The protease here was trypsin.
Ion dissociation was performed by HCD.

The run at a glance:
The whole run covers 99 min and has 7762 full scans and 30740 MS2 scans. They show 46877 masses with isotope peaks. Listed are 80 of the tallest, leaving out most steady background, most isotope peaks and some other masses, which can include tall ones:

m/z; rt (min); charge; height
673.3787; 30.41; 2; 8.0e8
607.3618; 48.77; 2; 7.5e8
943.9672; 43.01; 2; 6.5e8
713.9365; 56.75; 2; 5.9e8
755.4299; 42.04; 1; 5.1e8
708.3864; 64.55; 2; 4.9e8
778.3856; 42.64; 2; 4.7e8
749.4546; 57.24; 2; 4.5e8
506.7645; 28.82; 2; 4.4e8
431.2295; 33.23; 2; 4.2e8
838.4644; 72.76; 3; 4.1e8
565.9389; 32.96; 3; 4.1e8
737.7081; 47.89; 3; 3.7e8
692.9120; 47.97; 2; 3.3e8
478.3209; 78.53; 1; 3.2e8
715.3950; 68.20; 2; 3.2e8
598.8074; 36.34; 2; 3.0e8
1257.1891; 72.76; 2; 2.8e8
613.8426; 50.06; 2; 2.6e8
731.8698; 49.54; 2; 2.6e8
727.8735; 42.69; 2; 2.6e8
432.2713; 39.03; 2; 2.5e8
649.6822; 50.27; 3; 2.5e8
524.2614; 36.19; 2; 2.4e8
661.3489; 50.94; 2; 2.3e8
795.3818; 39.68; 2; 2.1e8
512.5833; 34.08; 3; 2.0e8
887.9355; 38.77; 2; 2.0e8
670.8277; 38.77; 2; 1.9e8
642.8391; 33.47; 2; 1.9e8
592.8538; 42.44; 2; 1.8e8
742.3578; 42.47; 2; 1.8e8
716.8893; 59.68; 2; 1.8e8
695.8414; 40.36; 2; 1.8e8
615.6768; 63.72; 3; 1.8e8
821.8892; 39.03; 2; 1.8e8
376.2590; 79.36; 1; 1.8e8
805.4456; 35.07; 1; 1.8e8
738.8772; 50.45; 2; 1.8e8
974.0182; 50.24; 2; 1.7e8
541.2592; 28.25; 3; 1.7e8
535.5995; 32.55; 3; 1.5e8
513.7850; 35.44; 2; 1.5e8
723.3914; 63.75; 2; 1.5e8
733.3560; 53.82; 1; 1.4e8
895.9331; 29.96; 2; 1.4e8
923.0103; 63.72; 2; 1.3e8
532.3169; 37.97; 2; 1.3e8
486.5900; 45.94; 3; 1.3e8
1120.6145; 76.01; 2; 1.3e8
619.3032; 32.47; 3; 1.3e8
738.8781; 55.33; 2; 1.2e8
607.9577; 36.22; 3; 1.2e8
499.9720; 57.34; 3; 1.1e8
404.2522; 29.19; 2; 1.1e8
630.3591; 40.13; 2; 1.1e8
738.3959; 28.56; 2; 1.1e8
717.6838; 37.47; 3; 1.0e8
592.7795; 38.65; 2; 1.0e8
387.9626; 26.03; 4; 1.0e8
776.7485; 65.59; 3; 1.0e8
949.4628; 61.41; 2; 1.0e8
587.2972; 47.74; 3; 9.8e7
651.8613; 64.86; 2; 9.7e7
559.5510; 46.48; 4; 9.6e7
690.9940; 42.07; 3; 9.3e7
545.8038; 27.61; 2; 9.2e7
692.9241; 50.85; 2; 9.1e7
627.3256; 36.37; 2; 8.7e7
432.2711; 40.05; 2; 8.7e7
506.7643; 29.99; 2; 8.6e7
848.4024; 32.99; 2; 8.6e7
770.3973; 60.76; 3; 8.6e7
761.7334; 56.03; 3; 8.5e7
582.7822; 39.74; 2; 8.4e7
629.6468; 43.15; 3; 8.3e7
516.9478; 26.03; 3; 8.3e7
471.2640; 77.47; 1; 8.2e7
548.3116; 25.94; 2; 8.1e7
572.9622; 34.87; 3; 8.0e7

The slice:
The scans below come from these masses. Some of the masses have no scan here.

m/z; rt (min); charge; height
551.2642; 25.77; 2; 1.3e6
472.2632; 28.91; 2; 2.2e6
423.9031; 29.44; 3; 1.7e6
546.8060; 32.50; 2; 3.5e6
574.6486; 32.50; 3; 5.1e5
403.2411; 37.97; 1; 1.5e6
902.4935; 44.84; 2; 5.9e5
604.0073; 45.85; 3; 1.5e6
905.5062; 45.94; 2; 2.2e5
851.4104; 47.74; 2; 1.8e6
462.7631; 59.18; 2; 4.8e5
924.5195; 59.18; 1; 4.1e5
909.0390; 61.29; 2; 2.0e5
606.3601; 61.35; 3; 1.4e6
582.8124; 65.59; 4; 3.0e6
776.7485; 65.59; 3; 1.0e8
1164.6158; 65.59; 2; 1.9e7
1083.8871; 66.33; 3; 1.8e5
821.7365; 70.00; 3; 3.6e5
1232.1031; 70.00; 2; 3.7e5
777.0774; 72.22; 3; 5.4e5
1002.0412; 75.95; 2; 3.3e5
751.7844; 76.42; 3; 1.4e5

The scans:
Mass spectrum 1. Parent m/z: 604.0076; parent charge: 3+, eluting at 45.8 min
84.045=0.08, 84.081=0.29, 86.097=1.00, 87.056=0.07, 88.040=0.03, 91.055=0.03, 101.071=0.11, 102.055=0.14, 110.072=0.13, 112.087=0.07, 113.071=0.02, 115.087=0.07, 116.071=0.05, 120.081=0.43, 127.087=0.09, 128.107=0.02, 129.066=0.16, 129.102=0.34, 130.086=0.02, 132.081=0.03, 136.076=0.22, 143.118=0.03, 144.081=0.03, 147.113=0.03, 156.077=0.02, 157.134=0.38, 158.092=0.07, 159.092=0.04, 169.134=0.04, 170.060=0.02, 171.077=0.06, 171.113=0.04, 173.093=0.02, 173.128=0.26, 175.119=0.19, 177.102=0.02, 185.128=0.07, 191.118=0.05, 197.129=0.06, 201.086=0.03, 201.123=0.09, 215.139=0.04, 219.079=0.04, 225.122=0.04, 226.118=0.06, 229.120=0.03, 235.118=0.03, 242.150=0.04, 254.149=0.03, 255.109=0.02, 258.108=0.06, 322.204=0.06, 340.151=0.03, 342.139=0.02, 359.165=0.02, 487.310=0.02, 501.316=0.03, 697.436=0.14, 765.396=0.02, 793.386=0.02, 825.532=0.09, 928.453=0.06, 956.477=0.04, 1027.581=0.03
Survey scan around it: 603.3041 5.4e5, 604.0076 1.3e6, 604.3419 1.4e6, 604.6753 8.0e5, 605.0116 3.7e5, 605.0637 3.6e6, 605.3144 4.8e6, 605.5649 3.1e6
ID: AIGAELDLSDKPVGLGVR
Posterior probability: 0.90
Runners-up: none in contention
What each peak is: 175.12 is y1, 501.32 is y5, 697.44 is y7, 825.53 is y8, 1027.58 is y10, 185.13 is b2, 242.15 is b3, 158.09 is y1-NH3, 157.13 is a2, 254.15 is internal-PVG, 258.11 is internal-GAE, 84.05 is immonium E-H2O, 84.08 is immonium K-NH3, 86.10 is immonium L/I, 88.04 is immonium D, 102.06 is immonium E, 112.09 is immonium R-NH3

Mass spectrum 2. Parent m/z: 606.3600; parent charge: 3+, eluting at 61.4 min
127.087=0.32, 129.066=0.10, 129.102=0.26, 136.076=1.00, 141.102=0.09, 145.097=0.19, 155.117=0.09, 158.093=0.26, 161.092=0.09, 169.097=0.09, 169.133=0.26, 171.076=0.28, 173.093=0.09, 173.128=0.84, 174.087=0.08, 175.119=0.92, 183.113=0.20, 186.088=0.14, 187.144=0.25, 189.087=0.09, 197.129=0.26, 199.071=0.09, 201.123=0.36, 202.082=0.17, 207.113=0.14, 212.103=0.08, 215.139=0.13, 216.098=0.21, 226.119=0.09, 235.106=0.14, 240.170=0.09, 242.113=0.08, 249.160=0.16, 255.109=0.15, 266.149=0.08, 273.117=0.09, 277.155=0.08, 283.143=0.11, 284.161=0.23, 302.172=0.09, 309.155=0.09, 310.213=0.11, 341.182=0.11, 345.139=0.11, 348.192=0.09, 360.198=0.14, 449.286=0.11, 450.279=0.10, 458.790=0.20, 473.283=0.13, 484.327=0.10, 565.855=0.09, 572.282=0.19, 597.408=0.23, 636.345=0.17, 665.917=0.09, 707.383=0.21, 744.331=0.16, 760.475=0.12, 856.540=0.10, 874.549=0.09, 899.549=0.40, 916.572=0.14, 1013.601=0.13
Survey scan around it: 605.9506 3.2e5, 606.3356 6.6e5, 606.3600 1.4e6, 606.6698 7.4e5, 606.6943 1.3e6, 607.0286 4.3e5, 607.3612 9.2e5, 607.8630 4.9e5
ID: ISTANSLTLPVLRYLR
Posterior probability: 0.90
Runners-up: none in contention
What each peak is: 175.12 is y1, 916.57 is y7, 458.79 is y7^2, 565.86 is y9^2, 665.92 is y11^2, 201.12 is b2, 302.17 is b3, 158.09 is y1-NH3, 899.55 is y7-NH3, 450.28 is y7-NH3^2, 183.11 is b2-H2O, 284.16 is b3-H2O, 173.13 is a2, 145.10 is internal-TA-CO, 161.09 is internal-ST-CO, 169.13 is internal-PV-CO, 171.08 is internal-ST-H2O, 173.09 is internal-TA, 174.09 is internal-NS-CO, 186.09 is internal-AN, 187.14 is internal-LT-CO, 189.09 is internal-ST, 197.13 is internal-PV, 202.08 is internal-NS, 215.14 is internal-LT, 249.16 is internal-YL-CO, 255.11 is internal-ANS-H2O, 273.12 is internal-ANS, 277.16 is internal-YL, 310.21 is internal-LPV, 136.08 is immonium Y

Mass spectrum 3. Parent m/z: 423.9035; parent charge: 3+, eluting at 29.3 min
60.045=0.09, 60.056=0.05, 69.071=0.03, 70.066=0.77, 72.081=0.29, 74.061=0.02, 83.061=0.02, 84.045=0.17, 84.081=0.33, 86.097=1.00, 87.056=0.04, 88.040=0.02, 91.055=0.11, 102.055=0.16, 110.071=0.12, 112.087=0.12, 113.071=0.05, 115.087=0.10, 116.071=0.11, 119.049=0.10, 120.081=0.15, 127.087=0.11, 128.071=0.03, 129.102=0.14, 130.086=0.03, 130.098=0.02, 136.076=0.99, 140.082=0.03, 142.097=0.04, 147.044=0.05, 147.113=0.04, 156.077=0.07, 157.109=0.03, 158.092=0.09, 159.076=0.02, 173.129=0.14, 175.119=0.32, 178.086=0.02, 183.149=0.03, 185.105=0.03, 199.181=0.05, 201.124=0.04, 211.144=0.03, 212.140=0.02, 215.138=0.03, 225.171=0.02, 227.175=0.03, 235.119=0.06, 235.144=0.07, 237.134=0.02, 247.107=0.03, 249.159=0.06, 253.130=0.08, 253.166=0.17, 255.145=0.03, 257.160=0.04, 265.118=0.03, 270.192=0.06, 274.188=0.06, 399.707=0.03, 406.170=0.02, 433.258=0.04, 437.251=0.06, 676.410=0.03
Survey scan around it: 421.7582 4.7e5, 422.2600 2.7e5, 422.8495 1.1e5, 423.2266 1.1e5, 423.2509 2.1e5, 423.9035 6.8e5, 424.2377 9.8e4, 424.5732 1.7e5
ID: YLRLSAEYVR
Posterior probability: 0.90
Runners-up: none in contention
What each peak is: 175.12 is y1, 274.19 is y2, 437.25 is y3, 433.26 is b3, 157.11 is y1-H2O, 158.09 is y1-NH3, 257.16 is y2-NH3, 249.16 is a2, 159.08 is internal-SA, 173.13 is internal-LS-CO, 201.12 is internal-LS, 270.19 is internal-LR, 60.05 is immonium S, 72.08 is immonium V, 84.05 is immonium E-H2O, 86.10 is immonium L/I, 102.06 is immonium E, 112.09 is immonium R-NH3, 136.08 is immonium Y

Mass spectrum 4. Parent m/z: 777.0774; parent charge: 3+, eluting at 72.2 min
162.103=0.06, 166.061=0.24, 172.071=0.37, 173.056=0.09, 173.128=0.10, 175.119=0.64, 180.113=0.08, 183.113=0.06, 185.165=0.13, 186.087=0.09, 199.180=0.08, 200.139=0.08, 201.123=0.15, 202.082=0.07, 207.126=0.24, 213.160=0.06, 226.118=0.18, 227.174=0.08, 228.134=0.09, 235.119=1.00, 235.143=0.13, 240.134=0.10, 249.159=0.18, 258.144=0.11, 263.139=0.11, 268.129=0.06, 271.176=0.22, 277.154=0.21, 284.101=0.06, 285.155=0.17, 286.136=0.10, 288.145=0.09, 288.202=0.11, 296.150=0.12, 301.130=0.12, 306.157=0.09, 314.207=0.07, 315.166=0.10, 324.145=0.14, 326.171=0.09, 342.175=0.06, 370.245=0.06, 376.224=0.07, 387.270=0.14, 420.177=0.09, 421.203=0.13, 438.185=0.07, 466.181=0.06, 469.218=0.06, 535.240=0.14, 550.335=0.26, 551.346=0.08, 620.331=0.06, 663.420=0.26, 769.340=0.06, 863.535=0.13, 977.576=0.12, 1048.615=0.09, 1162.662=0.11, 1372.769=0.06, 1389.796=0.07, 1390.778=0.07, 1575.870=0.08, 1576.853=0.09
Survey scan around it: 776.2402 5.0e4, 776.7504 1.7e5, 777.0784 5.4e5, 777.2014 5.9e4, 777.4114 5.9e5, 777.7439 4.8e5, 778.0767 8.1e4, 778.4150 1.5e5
ID: NGIYAPHWN(+0.98)INANSLLYVIR
Posterior probability: 0.50
Runners-up: NGIYAPHWNINANSLLYVIR via the M+1 peak (prob. 0.30); N(+0.98)GIYAPHWNINANSLLYVIR (prob. 0.15)
What each peak is (top candidate): 175.12 is y1, 288.20 is y2, 387.27 is y3, 550.34 is y4, 663.42 is y5, 863.54 is y7, 977.58 is y8, 1048.62 is y9, 1162.66 is y10, 1390.78 is y12, 1576.85 is y13, 172.07 is b2, 285.16 is b3, 271.18 is y2-NH3, 370.25 is y3-NH3, 1372.77 is y12-H2O, 268.13 is b3-NH3, 306.16 is internal-APH, 314.21 is internal-SLL, 315.17 is internal-NSL, 376.22 is internal-LYV, 469.22 is internal-YAPH

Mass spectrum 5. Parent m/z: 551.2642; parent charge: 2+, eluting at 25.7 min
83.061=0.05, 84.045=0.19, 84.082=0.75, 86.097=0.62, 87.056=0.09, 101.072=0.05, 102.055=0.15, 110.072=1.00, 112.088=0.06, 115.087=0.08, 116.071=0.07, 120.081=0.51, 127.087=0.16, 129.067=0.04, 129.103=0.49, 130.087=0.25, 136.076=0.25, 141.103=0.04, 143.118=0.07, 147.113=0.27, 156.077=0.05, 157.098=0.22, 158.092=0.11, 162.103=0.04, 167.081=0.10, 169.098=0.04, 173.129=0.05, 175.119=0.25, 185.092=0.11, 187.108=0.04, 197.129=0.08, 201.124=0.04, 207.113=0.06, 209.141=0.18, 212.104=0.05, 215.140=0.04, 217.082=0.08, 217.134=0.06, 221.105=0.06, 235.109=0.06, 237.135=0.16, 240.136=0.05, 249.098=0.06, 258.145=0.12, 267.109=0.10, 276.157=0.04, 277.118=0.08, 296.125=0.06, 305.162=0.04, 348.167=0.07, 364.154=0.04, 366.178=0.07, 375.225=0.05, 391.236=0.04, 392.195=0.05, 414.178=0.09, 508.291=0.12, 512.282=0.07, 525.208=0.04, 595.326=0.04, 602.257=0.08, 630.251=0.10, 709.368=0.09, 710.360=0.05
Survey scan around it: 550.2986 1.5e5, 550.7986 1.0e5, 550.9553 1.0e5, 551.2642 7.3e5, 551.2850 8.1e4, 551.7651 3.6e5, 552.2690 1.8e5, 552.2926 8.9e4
ID: PSEFEHVEK
Posterior probability: 0.98
Runners-up: none in contention
What each peak is: 147.11 is y1, 276.16 is y2, 375.23 is y3, 512.28 is y4, 185.09 is b2, 364.15 is b6^2, 129.10 is y1-H2O, 130.09 is y1-NH3, 258.15 is y2-H2O, 167.08 is b2-H2O, 296.13 is b3-H2O, 157.10 is a2, 348.17 is internal-EHV-H2O, 366.18 is internal-EHV, 414.18 is internal-FEH, 84.05 is immonium E-H2O, 84.08 is immonium K-NH3, 102.06 is immonium E, 110.07 is immonium H, 120.08 is immonium F

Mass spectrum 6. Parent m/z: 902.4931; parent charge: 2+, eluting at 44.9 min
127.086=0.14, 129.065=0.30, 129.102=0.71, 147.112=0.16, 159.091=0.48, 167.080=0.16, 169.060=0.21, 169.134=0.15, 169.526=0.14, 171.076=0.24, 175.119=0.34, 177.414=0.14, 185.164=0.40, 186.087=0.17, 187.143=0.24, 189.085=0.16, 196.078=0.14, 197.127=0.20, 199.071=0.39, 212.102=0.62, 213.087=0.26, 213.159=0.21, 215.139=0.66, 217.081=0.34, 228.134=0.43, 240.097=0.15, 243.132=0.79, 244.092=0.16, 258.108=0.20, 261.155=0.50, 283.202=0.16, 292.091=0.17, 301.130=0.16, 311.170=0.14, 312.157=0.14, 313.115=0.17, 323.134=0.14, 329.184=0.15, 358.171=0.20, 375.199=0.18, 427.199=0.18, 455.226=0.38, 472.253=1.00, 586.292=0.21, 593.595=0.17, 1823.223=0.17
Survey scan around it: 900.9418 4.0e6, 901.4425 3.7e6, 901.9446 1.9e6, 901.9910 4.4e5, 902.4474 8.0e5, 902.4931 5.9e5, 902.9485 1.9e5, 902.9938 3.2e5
ID: no reliable match

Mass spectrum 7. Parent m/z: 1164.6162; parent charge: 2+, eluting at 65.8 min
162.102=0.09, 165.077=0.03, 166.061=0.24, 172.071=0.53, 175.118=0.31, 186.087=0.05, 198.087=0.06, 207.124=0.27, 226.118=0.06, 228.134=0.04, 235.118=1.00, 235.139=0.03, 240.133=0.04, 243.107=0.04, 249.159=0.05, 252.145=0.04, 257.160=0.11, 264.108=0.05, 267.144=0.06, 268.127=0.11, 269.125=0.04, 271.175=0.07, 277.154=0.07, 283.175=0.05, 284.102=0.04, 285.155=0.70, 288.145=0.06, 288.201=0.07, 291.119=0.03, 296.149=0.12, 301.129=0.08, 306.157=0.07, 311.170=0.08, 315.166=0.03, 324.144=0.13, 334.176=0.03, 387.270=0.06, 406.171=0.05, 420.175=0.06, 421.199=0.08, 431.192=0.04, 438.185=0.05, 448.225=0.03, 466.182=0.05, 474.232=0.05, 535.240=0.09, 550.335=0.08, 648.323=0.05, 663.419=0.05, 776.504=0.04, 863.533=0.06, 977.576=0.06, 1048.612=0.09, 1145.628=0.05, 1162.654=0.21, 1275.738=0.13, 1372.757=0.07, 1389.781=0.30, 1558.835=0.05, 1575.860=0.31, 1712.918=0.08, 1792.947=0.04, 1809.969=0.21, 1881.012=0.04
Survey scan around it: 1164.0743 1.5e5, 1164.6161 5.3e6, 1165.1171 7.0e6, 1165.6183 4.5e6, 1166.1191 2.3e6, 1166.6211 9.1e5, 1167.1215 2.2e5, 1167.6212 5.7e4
ID: NGIYAPHWNINANSLLYVIR
Posterior probability: 0.99
Runners-up: none in contention
What each peak is: 175.12 is y1, 288.20 is y2, 387.27 is y3, 550.34 is y4, 663.42 is y5, 776.50 is y6, 863.53 is y7, 977.58 is y8, 1048.61 is y9, 1162.65 is y10, 1275.74 is y11, 1389.78 is y12, 1575.86 is y13, 1712.92 is y14, 1809.97 is y15, 1881.01 is y16, 172.07 is b2, 285.16 is b3, 271.18 is y2-NH3, 1145.63 is y10-NH3, 1372.76 is y12-NH3, 1558.84 is y13-NH3, 1792.95 is y15-NH3, 267.14 is b3-H2O, 268.13 is b3-NH3, 431.19 is b4-NH3, 257.16 is a3, 186.09 is internal-NA, 207.12 is internal-PH-CO, 228.13 is internal-NI, 235.12 is internal-PH, 249.16 is internal-IY-CO, 277.15 is internal-IY, 296.15 is internal-HW-CO, 301.13 is internal-WN, 306.16 is internal-APH, 315.17 is internal-NSL, 324.14 is internal-HW, 334.18 is internal-GIY, 421.20 is internal-PHW, 438.19 is internal-HWN, 535.24 is internal-PHWN, 648.32 is internal-PHWNI

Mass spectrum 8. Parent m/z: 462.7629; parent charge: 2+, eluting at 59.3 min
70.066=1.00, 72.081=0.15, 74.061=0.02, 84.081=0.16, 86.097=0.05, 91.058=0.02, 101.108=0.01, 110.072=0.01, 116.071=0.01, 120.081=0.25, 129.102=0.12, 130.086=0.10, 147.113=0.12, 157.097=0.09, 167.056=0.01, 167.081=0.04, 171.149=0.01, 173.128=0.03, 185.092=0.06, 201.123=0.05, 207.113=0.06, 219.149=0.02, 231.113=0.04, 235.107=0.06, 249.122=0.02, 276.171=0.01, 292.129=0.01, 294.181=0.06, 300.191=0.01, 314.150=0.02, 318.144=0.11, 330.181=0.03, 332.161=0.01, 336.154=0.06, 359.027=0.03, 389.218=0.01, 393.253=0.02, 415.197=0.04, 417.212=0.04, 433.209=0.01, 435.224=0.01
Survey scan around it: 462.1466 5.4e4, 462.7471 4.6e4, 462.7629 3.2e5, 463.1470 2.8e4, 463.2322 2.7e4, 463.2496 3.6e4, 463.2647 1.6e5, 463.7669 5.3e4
ID: PSFTVVFK
Posterior probability: 0.99
Runners-up: none in contention
What each peak is: 147.11 is y1, 294.18 is y2, 393.25 is y3, 185.09 is b2, 332.16 is b3, 433.21 is b4, 129.10 is y1-H2O, 130.09 is y1-NH3, 276.17 is y2-H2O, 167.08 is b2-H2O, 314.15 is b3-H2O, 415.20 is b4-H2O, 157.10 is a2, 173.13 is internal-TV-CO, 201.12 is internal-TV, 207.11 is internal-SF-CO, 231.11 is internal-FT-H2O, 235.11 is internal-SF, 249.12 is internal-FT, 300.19 is internal-TVV, 318.14 is internal-SFT-H2O, 336.15 is internal-SFT, 435.22 is internal-SFTV, 70.07 is immonium P, 72.08 is immonium V, 74.06 is immonium T, 84.08 is immonium K-NH3, 101.11 is immonium K, 120.08 is immonium F

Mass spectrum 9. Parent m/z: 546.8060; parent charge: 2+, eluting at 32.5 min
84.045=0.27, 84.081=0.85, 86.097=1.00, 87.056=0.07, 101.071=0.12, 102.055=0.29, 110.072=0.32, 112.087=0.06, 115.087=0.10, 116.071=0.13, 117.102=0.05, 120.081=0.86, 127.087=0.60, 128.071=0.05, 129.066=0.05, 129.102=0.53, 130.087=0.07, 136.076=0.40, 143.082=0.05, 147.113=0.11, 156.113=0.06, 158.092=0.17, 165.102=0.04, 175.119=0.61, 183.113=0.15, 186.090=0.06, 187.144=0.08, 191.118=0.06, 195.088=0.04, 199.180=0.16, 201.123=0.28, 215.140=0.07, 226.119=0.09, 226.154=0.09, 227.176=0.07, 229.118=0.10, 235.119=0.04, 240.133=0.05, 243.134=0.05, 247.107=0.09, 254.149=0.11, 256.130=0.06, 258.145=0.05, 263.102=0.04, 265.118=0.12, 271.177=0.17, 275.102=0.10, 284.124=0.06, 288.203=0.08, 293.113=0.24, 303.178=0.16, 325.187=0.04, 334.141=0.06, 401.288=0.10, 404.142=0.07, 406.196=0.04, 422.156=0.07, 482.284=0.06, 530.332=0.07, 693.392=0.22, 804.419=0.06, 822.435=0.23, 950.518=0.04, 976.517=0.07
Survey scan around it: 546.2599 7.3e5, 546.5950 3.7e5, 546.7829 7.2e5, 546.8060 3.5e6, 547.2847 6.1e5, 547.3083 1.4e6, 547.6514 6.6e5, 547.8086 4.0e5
ID: VK(+43.01)EYELLR
Posterior probability: 0.60
Runners-up: (+43.01)-VKEYELLR (prob. 0.30)
Too few site-determining ions to place the modification firmly.
What each peak is (top candidate): 175.12 is y1, 288.20 is y2, 401.29 is y3, 530.33 is y4, 693.39 is y5, 822.44 is y6, 271.18 is b2, 158.09 is y1-NH3, 804.42 is y6-H2O, 976.52 is y7-NH3, 254.15 is b2-NH3, 404.14 is internal-EYE-H2O, 406.20 is internal-YEL, 422.16 is internal-EYE, 84.05 is immonium E-H2O, 86.10 is immonium L/I, 102.06 is immonium E, 112.09 is immonium R-NH3, 136.08 is immonium Y

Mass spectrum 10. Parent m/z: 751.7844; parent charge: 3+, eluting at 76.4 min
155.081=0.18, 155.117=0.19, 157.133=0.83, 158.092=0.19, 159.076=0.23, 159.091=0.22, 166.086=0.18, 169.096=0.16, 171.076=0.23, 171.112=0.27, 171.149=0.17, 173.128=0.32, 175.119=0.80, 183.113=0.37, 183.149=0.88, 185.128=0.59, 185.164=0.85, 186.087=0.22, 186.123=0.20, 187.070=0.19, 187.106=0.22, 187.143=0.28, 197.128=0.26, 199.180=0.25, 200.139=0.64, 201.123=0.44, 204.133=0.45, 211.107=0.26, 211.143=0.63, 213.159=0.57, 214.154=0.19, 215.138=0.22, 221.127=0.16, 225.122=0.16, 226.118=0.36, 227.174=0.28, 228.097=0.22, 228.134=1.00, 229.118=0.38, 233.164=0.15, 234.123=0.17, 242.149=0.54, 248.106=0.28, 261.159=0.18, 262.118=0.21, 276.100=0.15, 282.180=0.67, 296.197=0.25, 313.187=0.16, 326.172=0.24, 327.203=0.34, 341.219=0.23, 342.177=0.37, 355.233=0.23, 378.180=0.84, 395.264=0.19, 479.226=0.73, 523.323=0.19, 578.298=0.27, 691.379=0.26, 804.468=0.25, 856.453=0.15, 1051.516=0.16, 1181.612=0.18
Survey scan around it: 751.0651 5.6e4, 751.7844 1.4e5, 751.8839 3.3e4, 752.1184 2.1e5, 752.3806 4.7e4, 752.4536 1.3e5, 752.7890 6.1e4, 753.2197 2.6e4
ID: VLNLNIFLPLALQLLVTC(+71.04)GK
Posterior probability: 0.35
Runners-up: none in contention
What each peak is: 204.13 is y2, 378.18 is y3, 479.23 is y4, 578.30 is y5, 691.38 is y6, 804.47 is y7, 213.16 is b2, 327.20 is b3, 186.12 is y2-H2O, 187.11 is y2-NH3, 185.16 is a2, 282.18 is internal-PLA, 313.19 is internal-ALQ, 341.22 is internal-LNL, 342.18 is internal-NLN, 355.23 is internal-LQL, 395.26 is internal-LPLA, 523.32 is internal-PLALQ

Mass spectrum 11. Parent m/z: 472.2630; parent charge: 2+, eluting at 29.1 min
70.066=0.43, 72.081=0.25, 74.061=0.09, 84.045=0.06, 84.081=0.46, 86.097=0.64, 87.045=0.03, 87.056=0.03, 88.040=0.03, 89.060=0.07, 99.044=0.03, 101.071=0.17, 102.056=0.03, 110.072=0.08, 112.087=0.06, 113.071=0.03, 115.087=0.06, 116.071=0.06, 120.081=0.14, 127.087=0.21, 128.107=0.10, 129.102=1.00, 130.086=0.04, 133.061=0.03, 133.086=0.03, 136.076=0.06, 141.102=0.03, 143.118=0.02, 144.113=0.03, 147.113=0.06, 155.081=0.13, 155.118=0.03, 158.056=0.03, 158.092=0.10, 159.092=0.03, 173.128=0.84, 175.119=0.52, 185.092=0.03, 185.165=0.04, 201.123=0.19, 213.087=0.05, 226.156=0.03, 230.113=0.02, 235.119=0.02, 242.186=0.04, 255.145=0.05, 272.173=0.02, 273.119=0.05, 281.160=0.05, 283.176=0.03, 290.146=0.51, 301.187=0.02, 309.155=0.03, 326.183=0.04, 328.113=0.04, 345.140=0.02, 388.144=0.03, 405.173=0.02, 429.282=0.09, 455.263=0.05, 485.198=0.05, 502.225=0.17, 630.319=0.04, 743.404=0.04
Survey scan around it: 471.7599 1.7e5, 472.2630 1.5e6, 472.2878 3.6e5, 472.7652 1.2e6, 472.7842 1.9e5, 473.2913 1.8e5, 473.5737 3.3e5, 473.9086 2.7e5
ID: TVLKPDDR
Posterior probability: 0.99
Runners-up: none in contention
What each peak is: 175.12 is y1, 290.15 is y2, 405.17 is y3, 502.23 is y4, 630.32 is y5, 743.40 is y6, 201.12 is b2, 158.09 is y1-NH3, 273.12 is y2-NH3, 388.14 is y3-NH3, 485.20 is y4-NH3, 74.06 is a1, 173.13 is a2, 185.09 is internal-PD-CO, 213.09 is internal-PD, 226.16 is internal-KP, 242.19 is internal-LK, 328.11 is internal-PDD, 70.07 is immonium P, 72.08 is immonium V, 84.08 is immonium K-NH3, 86.10 is immonium L/I, 88.04 is immonium D, 112.09 is immonium R-NH3

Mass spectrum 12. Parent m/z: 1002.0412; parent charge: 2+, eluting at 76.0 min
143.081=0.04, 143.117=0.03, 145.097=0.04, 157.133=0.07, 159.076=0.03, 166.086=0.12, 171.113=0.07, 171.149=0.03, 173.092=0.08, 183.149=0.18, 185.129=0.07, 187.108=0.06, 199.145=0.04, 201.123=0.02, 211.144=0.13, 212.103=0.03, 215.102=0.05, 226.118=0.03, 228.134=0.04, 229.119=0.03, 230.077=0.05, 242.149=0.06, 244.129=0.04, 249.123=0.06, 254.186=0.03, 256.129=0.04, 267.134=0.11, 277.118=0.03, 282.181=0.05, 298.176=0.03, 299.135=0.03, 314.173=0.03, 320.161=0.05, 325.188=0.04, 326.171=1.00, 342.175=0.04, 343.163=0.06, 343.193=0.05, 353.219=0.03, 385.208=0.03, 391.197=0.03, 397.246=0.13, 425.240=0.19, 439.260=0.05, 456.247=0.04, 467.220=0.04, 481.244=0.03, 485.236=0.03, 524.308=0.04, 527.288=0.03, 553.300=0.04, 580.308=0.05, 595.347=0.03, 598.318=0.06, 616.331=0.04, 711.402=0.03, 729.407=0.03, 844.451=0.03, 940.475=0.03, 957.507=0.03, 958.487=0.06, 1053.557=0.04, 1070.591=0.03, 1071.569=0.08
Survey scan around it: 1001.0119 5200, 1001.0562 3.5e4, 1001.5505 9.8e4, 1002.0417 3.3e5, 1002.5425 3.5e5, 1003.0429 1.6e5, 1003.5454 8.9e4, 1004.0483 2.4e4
ID: LAGTSSVINDLPLDVVAATF
Posterior probability: 0.90
Runners-up: none in contention
What each peak is: 166.09 is y1, 267.13 is y2, 185.13 is b2, 242.15 is b3, 616.33 is b7, 729.41 is b8, 958.49 is b10, 1071.57 is b11, 249.12 is y2-H2O, 320.16 is y3-H2O, 391.20 is y4-H2O, 325.19 is b4-H2O, 598.32 is b7-H2O, 711.40 is b8-H2O, 940.48 is b10-H2O, 1053.56 is b11-H2O, 157.13 is a2, 226.12 is internal-AAT-H2O, 244.13 is internal-AAT, 314.17 is internal-DVV, 326.17 is internal-DLP, 343.16 is internal-IND, 385.21 is internal-DVVA, 425.24 is internal-PLDV, 456.25 is internal-INDL, 524.31 is internal-PLDVV, 595.35 is internal-PLDVVA

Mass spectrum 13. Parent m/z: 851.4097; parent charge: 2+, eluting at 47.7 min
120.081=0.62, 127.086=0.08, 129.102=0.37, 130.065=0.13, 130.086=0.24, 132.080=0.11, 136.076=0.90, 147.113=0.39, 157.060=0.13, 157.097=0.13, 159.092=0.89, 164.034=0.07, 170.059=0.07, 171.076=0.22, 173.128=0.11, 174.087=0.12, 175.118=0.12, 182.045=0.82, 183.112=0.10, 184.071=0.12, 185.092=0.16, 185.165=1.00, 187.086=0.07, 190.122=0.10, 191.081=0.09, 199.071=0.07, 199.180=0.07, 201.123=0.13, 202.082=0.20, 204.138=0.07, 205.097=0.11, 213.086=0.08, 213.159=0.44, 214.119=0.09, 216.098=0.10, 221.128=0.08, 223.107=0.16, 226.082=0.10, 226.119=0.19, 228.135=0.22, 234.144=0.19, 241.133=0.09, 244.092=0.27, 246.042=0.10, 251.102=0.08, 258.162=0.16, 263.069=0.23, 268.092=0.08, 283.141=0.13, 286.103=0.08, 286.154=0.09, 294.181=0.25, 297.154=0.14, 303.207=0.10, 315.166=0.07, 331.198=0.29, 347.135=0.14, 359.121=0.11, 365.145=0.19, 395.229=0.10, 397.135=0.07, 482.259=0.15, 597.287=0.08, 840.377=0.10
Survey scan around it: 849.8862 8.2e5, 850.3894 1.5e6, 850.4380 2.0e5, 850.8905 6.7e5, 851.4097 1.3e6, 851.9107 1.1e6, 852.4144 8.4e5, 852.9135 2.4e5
ID: VLNSYWVNEDSTFK
Posterior probability: 0.99
Runners-up: none in contention
What each peak is: 147.11 is y1, 294.18 is y2, 395.23 is y3, 482.26 is y4, 597.29 is y5, 840.38 is y7, 213.16 is b2, 129.10 is y1-H2O, 130.09 is y1-NH3, 185.17 is a2, 174.09 is internal-NS-CO, 184.07 is internal-NS-H2O, 202.08 is internal-NS, 214.12 is internal-VN, 216.10 is internal-NE-CO, 223.11 is internal-SY-CO, 226.08 is internal-NE-H2O, 228.14 is internal-LN, 244.09 is internal-NE, 251.10 is internal-SY, 258.16 is internal-WV-CO, 286.15 is internal-WV, 297.15 is internal-LNS-H2O, 315.17 is internal-LNS, 347.14 is internal-NSY-H2O, 359.12 is internal-NED, 365.15 is internal-NSY, 120.08 is immonium F, 136.08 is immonium Y, 159.09 is immonium W

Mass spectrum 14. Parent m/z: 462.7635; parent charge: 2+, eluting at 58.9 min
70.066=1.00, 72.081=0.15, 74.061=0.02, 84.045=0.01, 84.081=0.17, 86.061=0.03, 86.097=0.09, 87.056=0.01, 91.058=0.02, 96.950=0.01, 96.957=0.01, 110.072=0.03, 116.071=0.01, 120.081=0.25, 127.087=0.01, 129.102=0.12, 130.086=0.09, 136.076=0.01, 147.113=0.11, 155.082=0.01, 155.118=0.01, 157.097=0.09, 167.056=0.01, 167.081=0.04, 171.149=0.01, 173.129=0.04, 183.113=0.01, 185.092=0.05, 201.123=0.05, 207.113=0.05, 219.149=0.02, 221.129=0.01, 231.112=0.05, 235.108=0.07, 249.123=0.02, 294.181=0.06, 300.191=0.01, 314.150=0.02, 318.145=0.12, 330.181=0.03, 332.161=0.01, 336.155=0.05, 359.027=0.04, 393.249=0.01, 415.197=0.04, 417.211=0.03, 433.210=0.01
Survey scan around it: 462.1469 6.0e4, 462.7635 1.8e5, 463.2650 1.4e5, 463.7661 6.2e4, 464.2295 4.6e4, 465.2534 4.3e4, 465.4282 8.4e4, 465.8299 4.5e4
The same precursor as scan 8 and at about the same time. Recurring here: scan 8's b2, b3, b4, y1, y2 and y3.
ID: PSFTVVFK
Posterior probability: 0.99
Runners-up: none in contention
What each peak is: 147.11 is y1, 294.18 is y2, 393.25 is y3, 185.09 is b2, 332.16 is b3, 433.21 is b4, 129.10 is y1-H2O, 130.09 is y1-NH3, 167.08 is b2-H2O, 314.15 is b3-H2O, 415.20 is b4-H2O, 157.10 is a2, 173.13 is internal-TV-CO, 183.11 is internal-TV-H2O, 201.12 is internal-TV, 207.11 is internal-SF-CO, 221.13 is internal-FT-CO, 231.11 is internal-FT-H2O, 235.11 is internal-SF, 249.12 is internal-FT, 300.19 is internal-TVV, 318.15 is internal-SFT-H2O, 336.16 is internal-SFT, 70.07 is immonium P, 72.08 is immonium V, 74.06 is immonium T, 84.08 is immonium K-NH3, 120.08 is immonium F

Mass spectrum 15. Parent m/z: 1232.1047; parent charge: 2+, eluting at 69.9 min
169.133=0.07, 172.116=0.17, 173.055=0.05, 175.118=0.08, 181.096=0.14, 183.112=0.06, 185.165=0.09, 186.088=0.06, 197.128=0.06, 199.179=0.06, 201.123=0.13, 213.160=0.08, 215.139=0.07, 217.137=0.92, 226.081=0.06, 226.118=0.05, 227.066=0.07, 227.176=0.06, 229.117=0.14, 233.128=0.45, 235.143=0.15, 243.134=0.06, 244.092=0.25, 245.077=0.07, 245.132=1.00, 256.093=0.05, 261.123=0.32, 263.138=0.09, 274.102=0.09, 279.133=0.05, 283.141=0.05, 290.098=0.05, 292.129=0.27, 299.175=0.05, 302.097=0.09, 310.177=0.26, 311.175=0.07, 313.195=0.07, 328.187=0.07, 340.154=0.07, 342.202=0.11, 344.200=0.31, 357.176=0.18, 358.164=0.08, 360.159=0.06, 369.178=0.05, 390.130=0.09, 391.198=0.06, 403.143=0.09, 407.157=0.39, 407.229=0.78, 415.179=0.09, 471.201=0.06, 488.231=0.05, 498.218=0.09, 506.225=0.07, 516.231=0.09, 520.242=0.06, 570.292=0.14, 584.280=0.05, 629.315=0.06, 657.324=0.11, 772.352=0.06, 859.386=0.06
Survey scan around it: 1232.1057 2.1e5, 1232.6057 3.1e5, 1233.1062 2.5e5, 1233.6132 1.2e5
ID: MLVYQDLLTGDELLSDSYPYK
Posterior probability: 0.90
Runners-up: none in contention
What each peak is: 310.18 is y2, 407.23 is y3, 570.29 is y4, 657.32 is y5, 772.35 is y6, 859.39 is y7, 245.13 is b2, 344.20 is b3, 217.14 is a2, 256.09 is internal-TGD-H2O, 274.10 is internal-TGD, 290.10 is internal-SDS, 302.10 is internal-GDE, 342.20 is internal-DLL, 357.18 is internal-QDL, 358.16 is internal-DEL, 391.20 is internal-VYQ, 403.14 is internal-TGDE, 407.16 is internal-YQD, 506.23 is internal-VYQD, 520.24 is internal-YQDL

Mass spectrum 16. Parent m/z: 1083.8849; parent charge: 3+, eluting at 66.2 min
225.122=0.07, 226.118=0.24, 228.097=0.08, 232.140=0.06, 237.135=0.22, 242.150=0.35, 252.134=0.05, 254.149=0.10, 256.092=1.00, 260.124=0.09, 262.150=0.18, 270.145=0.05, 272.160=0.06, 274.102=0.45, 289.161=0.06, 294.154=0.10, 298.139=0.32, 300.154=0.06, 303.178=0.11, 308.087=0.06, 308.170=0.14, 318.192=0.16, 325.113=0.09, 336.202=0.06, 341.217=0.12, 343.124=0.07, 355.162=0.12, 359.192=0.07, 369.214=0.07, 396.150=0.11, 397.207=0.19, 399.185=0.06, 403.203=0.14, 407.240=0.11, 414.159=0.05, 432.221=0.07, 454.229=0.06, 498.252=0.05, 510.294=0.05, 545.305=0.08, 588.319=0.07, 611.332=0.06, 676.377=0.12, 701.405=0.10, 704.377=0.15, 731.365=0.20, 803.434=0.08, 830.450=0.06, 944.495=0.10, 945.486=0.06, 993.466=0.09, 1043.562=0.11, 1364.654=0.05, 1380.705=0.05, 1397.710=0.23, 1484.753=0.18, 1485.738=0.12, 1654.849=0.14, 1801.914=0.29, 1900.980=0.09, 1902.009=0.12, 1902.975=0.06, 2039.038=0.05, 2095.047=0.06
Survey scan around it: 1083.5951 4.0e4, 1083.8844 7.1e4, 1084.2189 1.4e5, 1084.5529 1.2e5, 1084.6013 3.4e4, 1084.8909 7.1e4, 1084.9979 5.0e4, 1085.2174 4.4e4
ID: DSAISATPAEVLGHVFGLSPQEVNELK(+57.02)NNR
Posterior probability: 0.40
Runners-up: none in contention
What each peak is: 289.16 is y2, 403.20 is y3, 588.32 is y4, 701.41 is y5, 830.45 is y6, 944.50 is y7, 1043.56 is y8, 1397.71 is y11, 1484.75 is y12, 1654.85 is y14, 1801.91 is y15, 1900.98 is y16, 2095.05 is y18, 274.10 is b3, 256.09 is b3-H2O, 252.13 is internal-ATP-H2O, 254.15 is internal-SAI-H2O, 260.12 is internal-SAT, 270.15 is internal-ATP, 272.16 is internal-SAI, 294.15 is internal-GHV, 298.14 is internal-PAE, 300.15 is internal-AEV, 308.17 is internal-LGH, 355.16 is internal-PQE, 359.19 is internal-SAIS, 397.21 is internal-PAEV, 399.19 is internal-TPAE, 407.24 is internal-VLGH, 454.23 is internal-PQEV, 510.29 is internal-PAEVL

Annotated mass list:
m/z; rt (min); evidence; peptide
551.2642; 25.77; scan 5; PSEFEHVEK
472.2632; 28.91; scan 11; TVLKPDDR
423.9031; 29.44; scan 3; YLRLSAEYVR
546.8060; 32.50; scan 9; VK(+43.01)EYELLR (site uncertain)
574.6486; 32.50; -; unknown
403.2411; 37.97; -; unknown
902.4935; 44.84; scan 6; unknown
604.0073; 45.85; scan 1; AIGAELDLSDKPVGLGVR
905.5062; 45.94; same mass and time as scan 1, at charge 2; AIGAELDLSDKPVGLGVR
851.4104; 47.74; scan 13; VLNSYWVNEDSTFK
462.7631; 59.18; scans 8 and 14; PSFTVVFK
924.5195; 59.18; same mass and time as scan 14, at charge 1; PSFTVVFK
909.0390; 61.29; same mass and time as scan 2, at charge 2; ISTANSLTLPVLRYLR
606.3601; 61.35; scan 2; ISTANSLTLPVLRYLR
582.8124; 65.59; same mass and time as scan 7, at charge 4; NGIYAPHWNINANSLLYVIR
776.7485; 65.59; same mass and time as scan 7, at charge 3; NGIYAPHWNINANSLLYVIR
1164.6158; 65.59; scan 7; NGIYAPHWNINANSLLYVIR
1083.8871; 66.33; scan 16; DSAISATPAEVLGHVFGLSPQEVNELK(+57.02)NNR (only a guess)
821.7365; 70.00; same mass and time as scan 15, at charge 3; MLVYQDLLTGDELLSDSYPYK
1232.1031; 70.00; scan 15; MLVYQDLLTGDELLSDSYPYK
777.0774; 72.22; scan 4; NGIYAPHWN(+0.98)INANSLLYVIR (modification uncertain)
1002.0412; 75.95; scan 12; LAGTSSVINDLPLDVVAATF
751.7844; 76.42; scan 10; VLNLNIFLPLALQLLVTC(+71.04)GK (only a guess)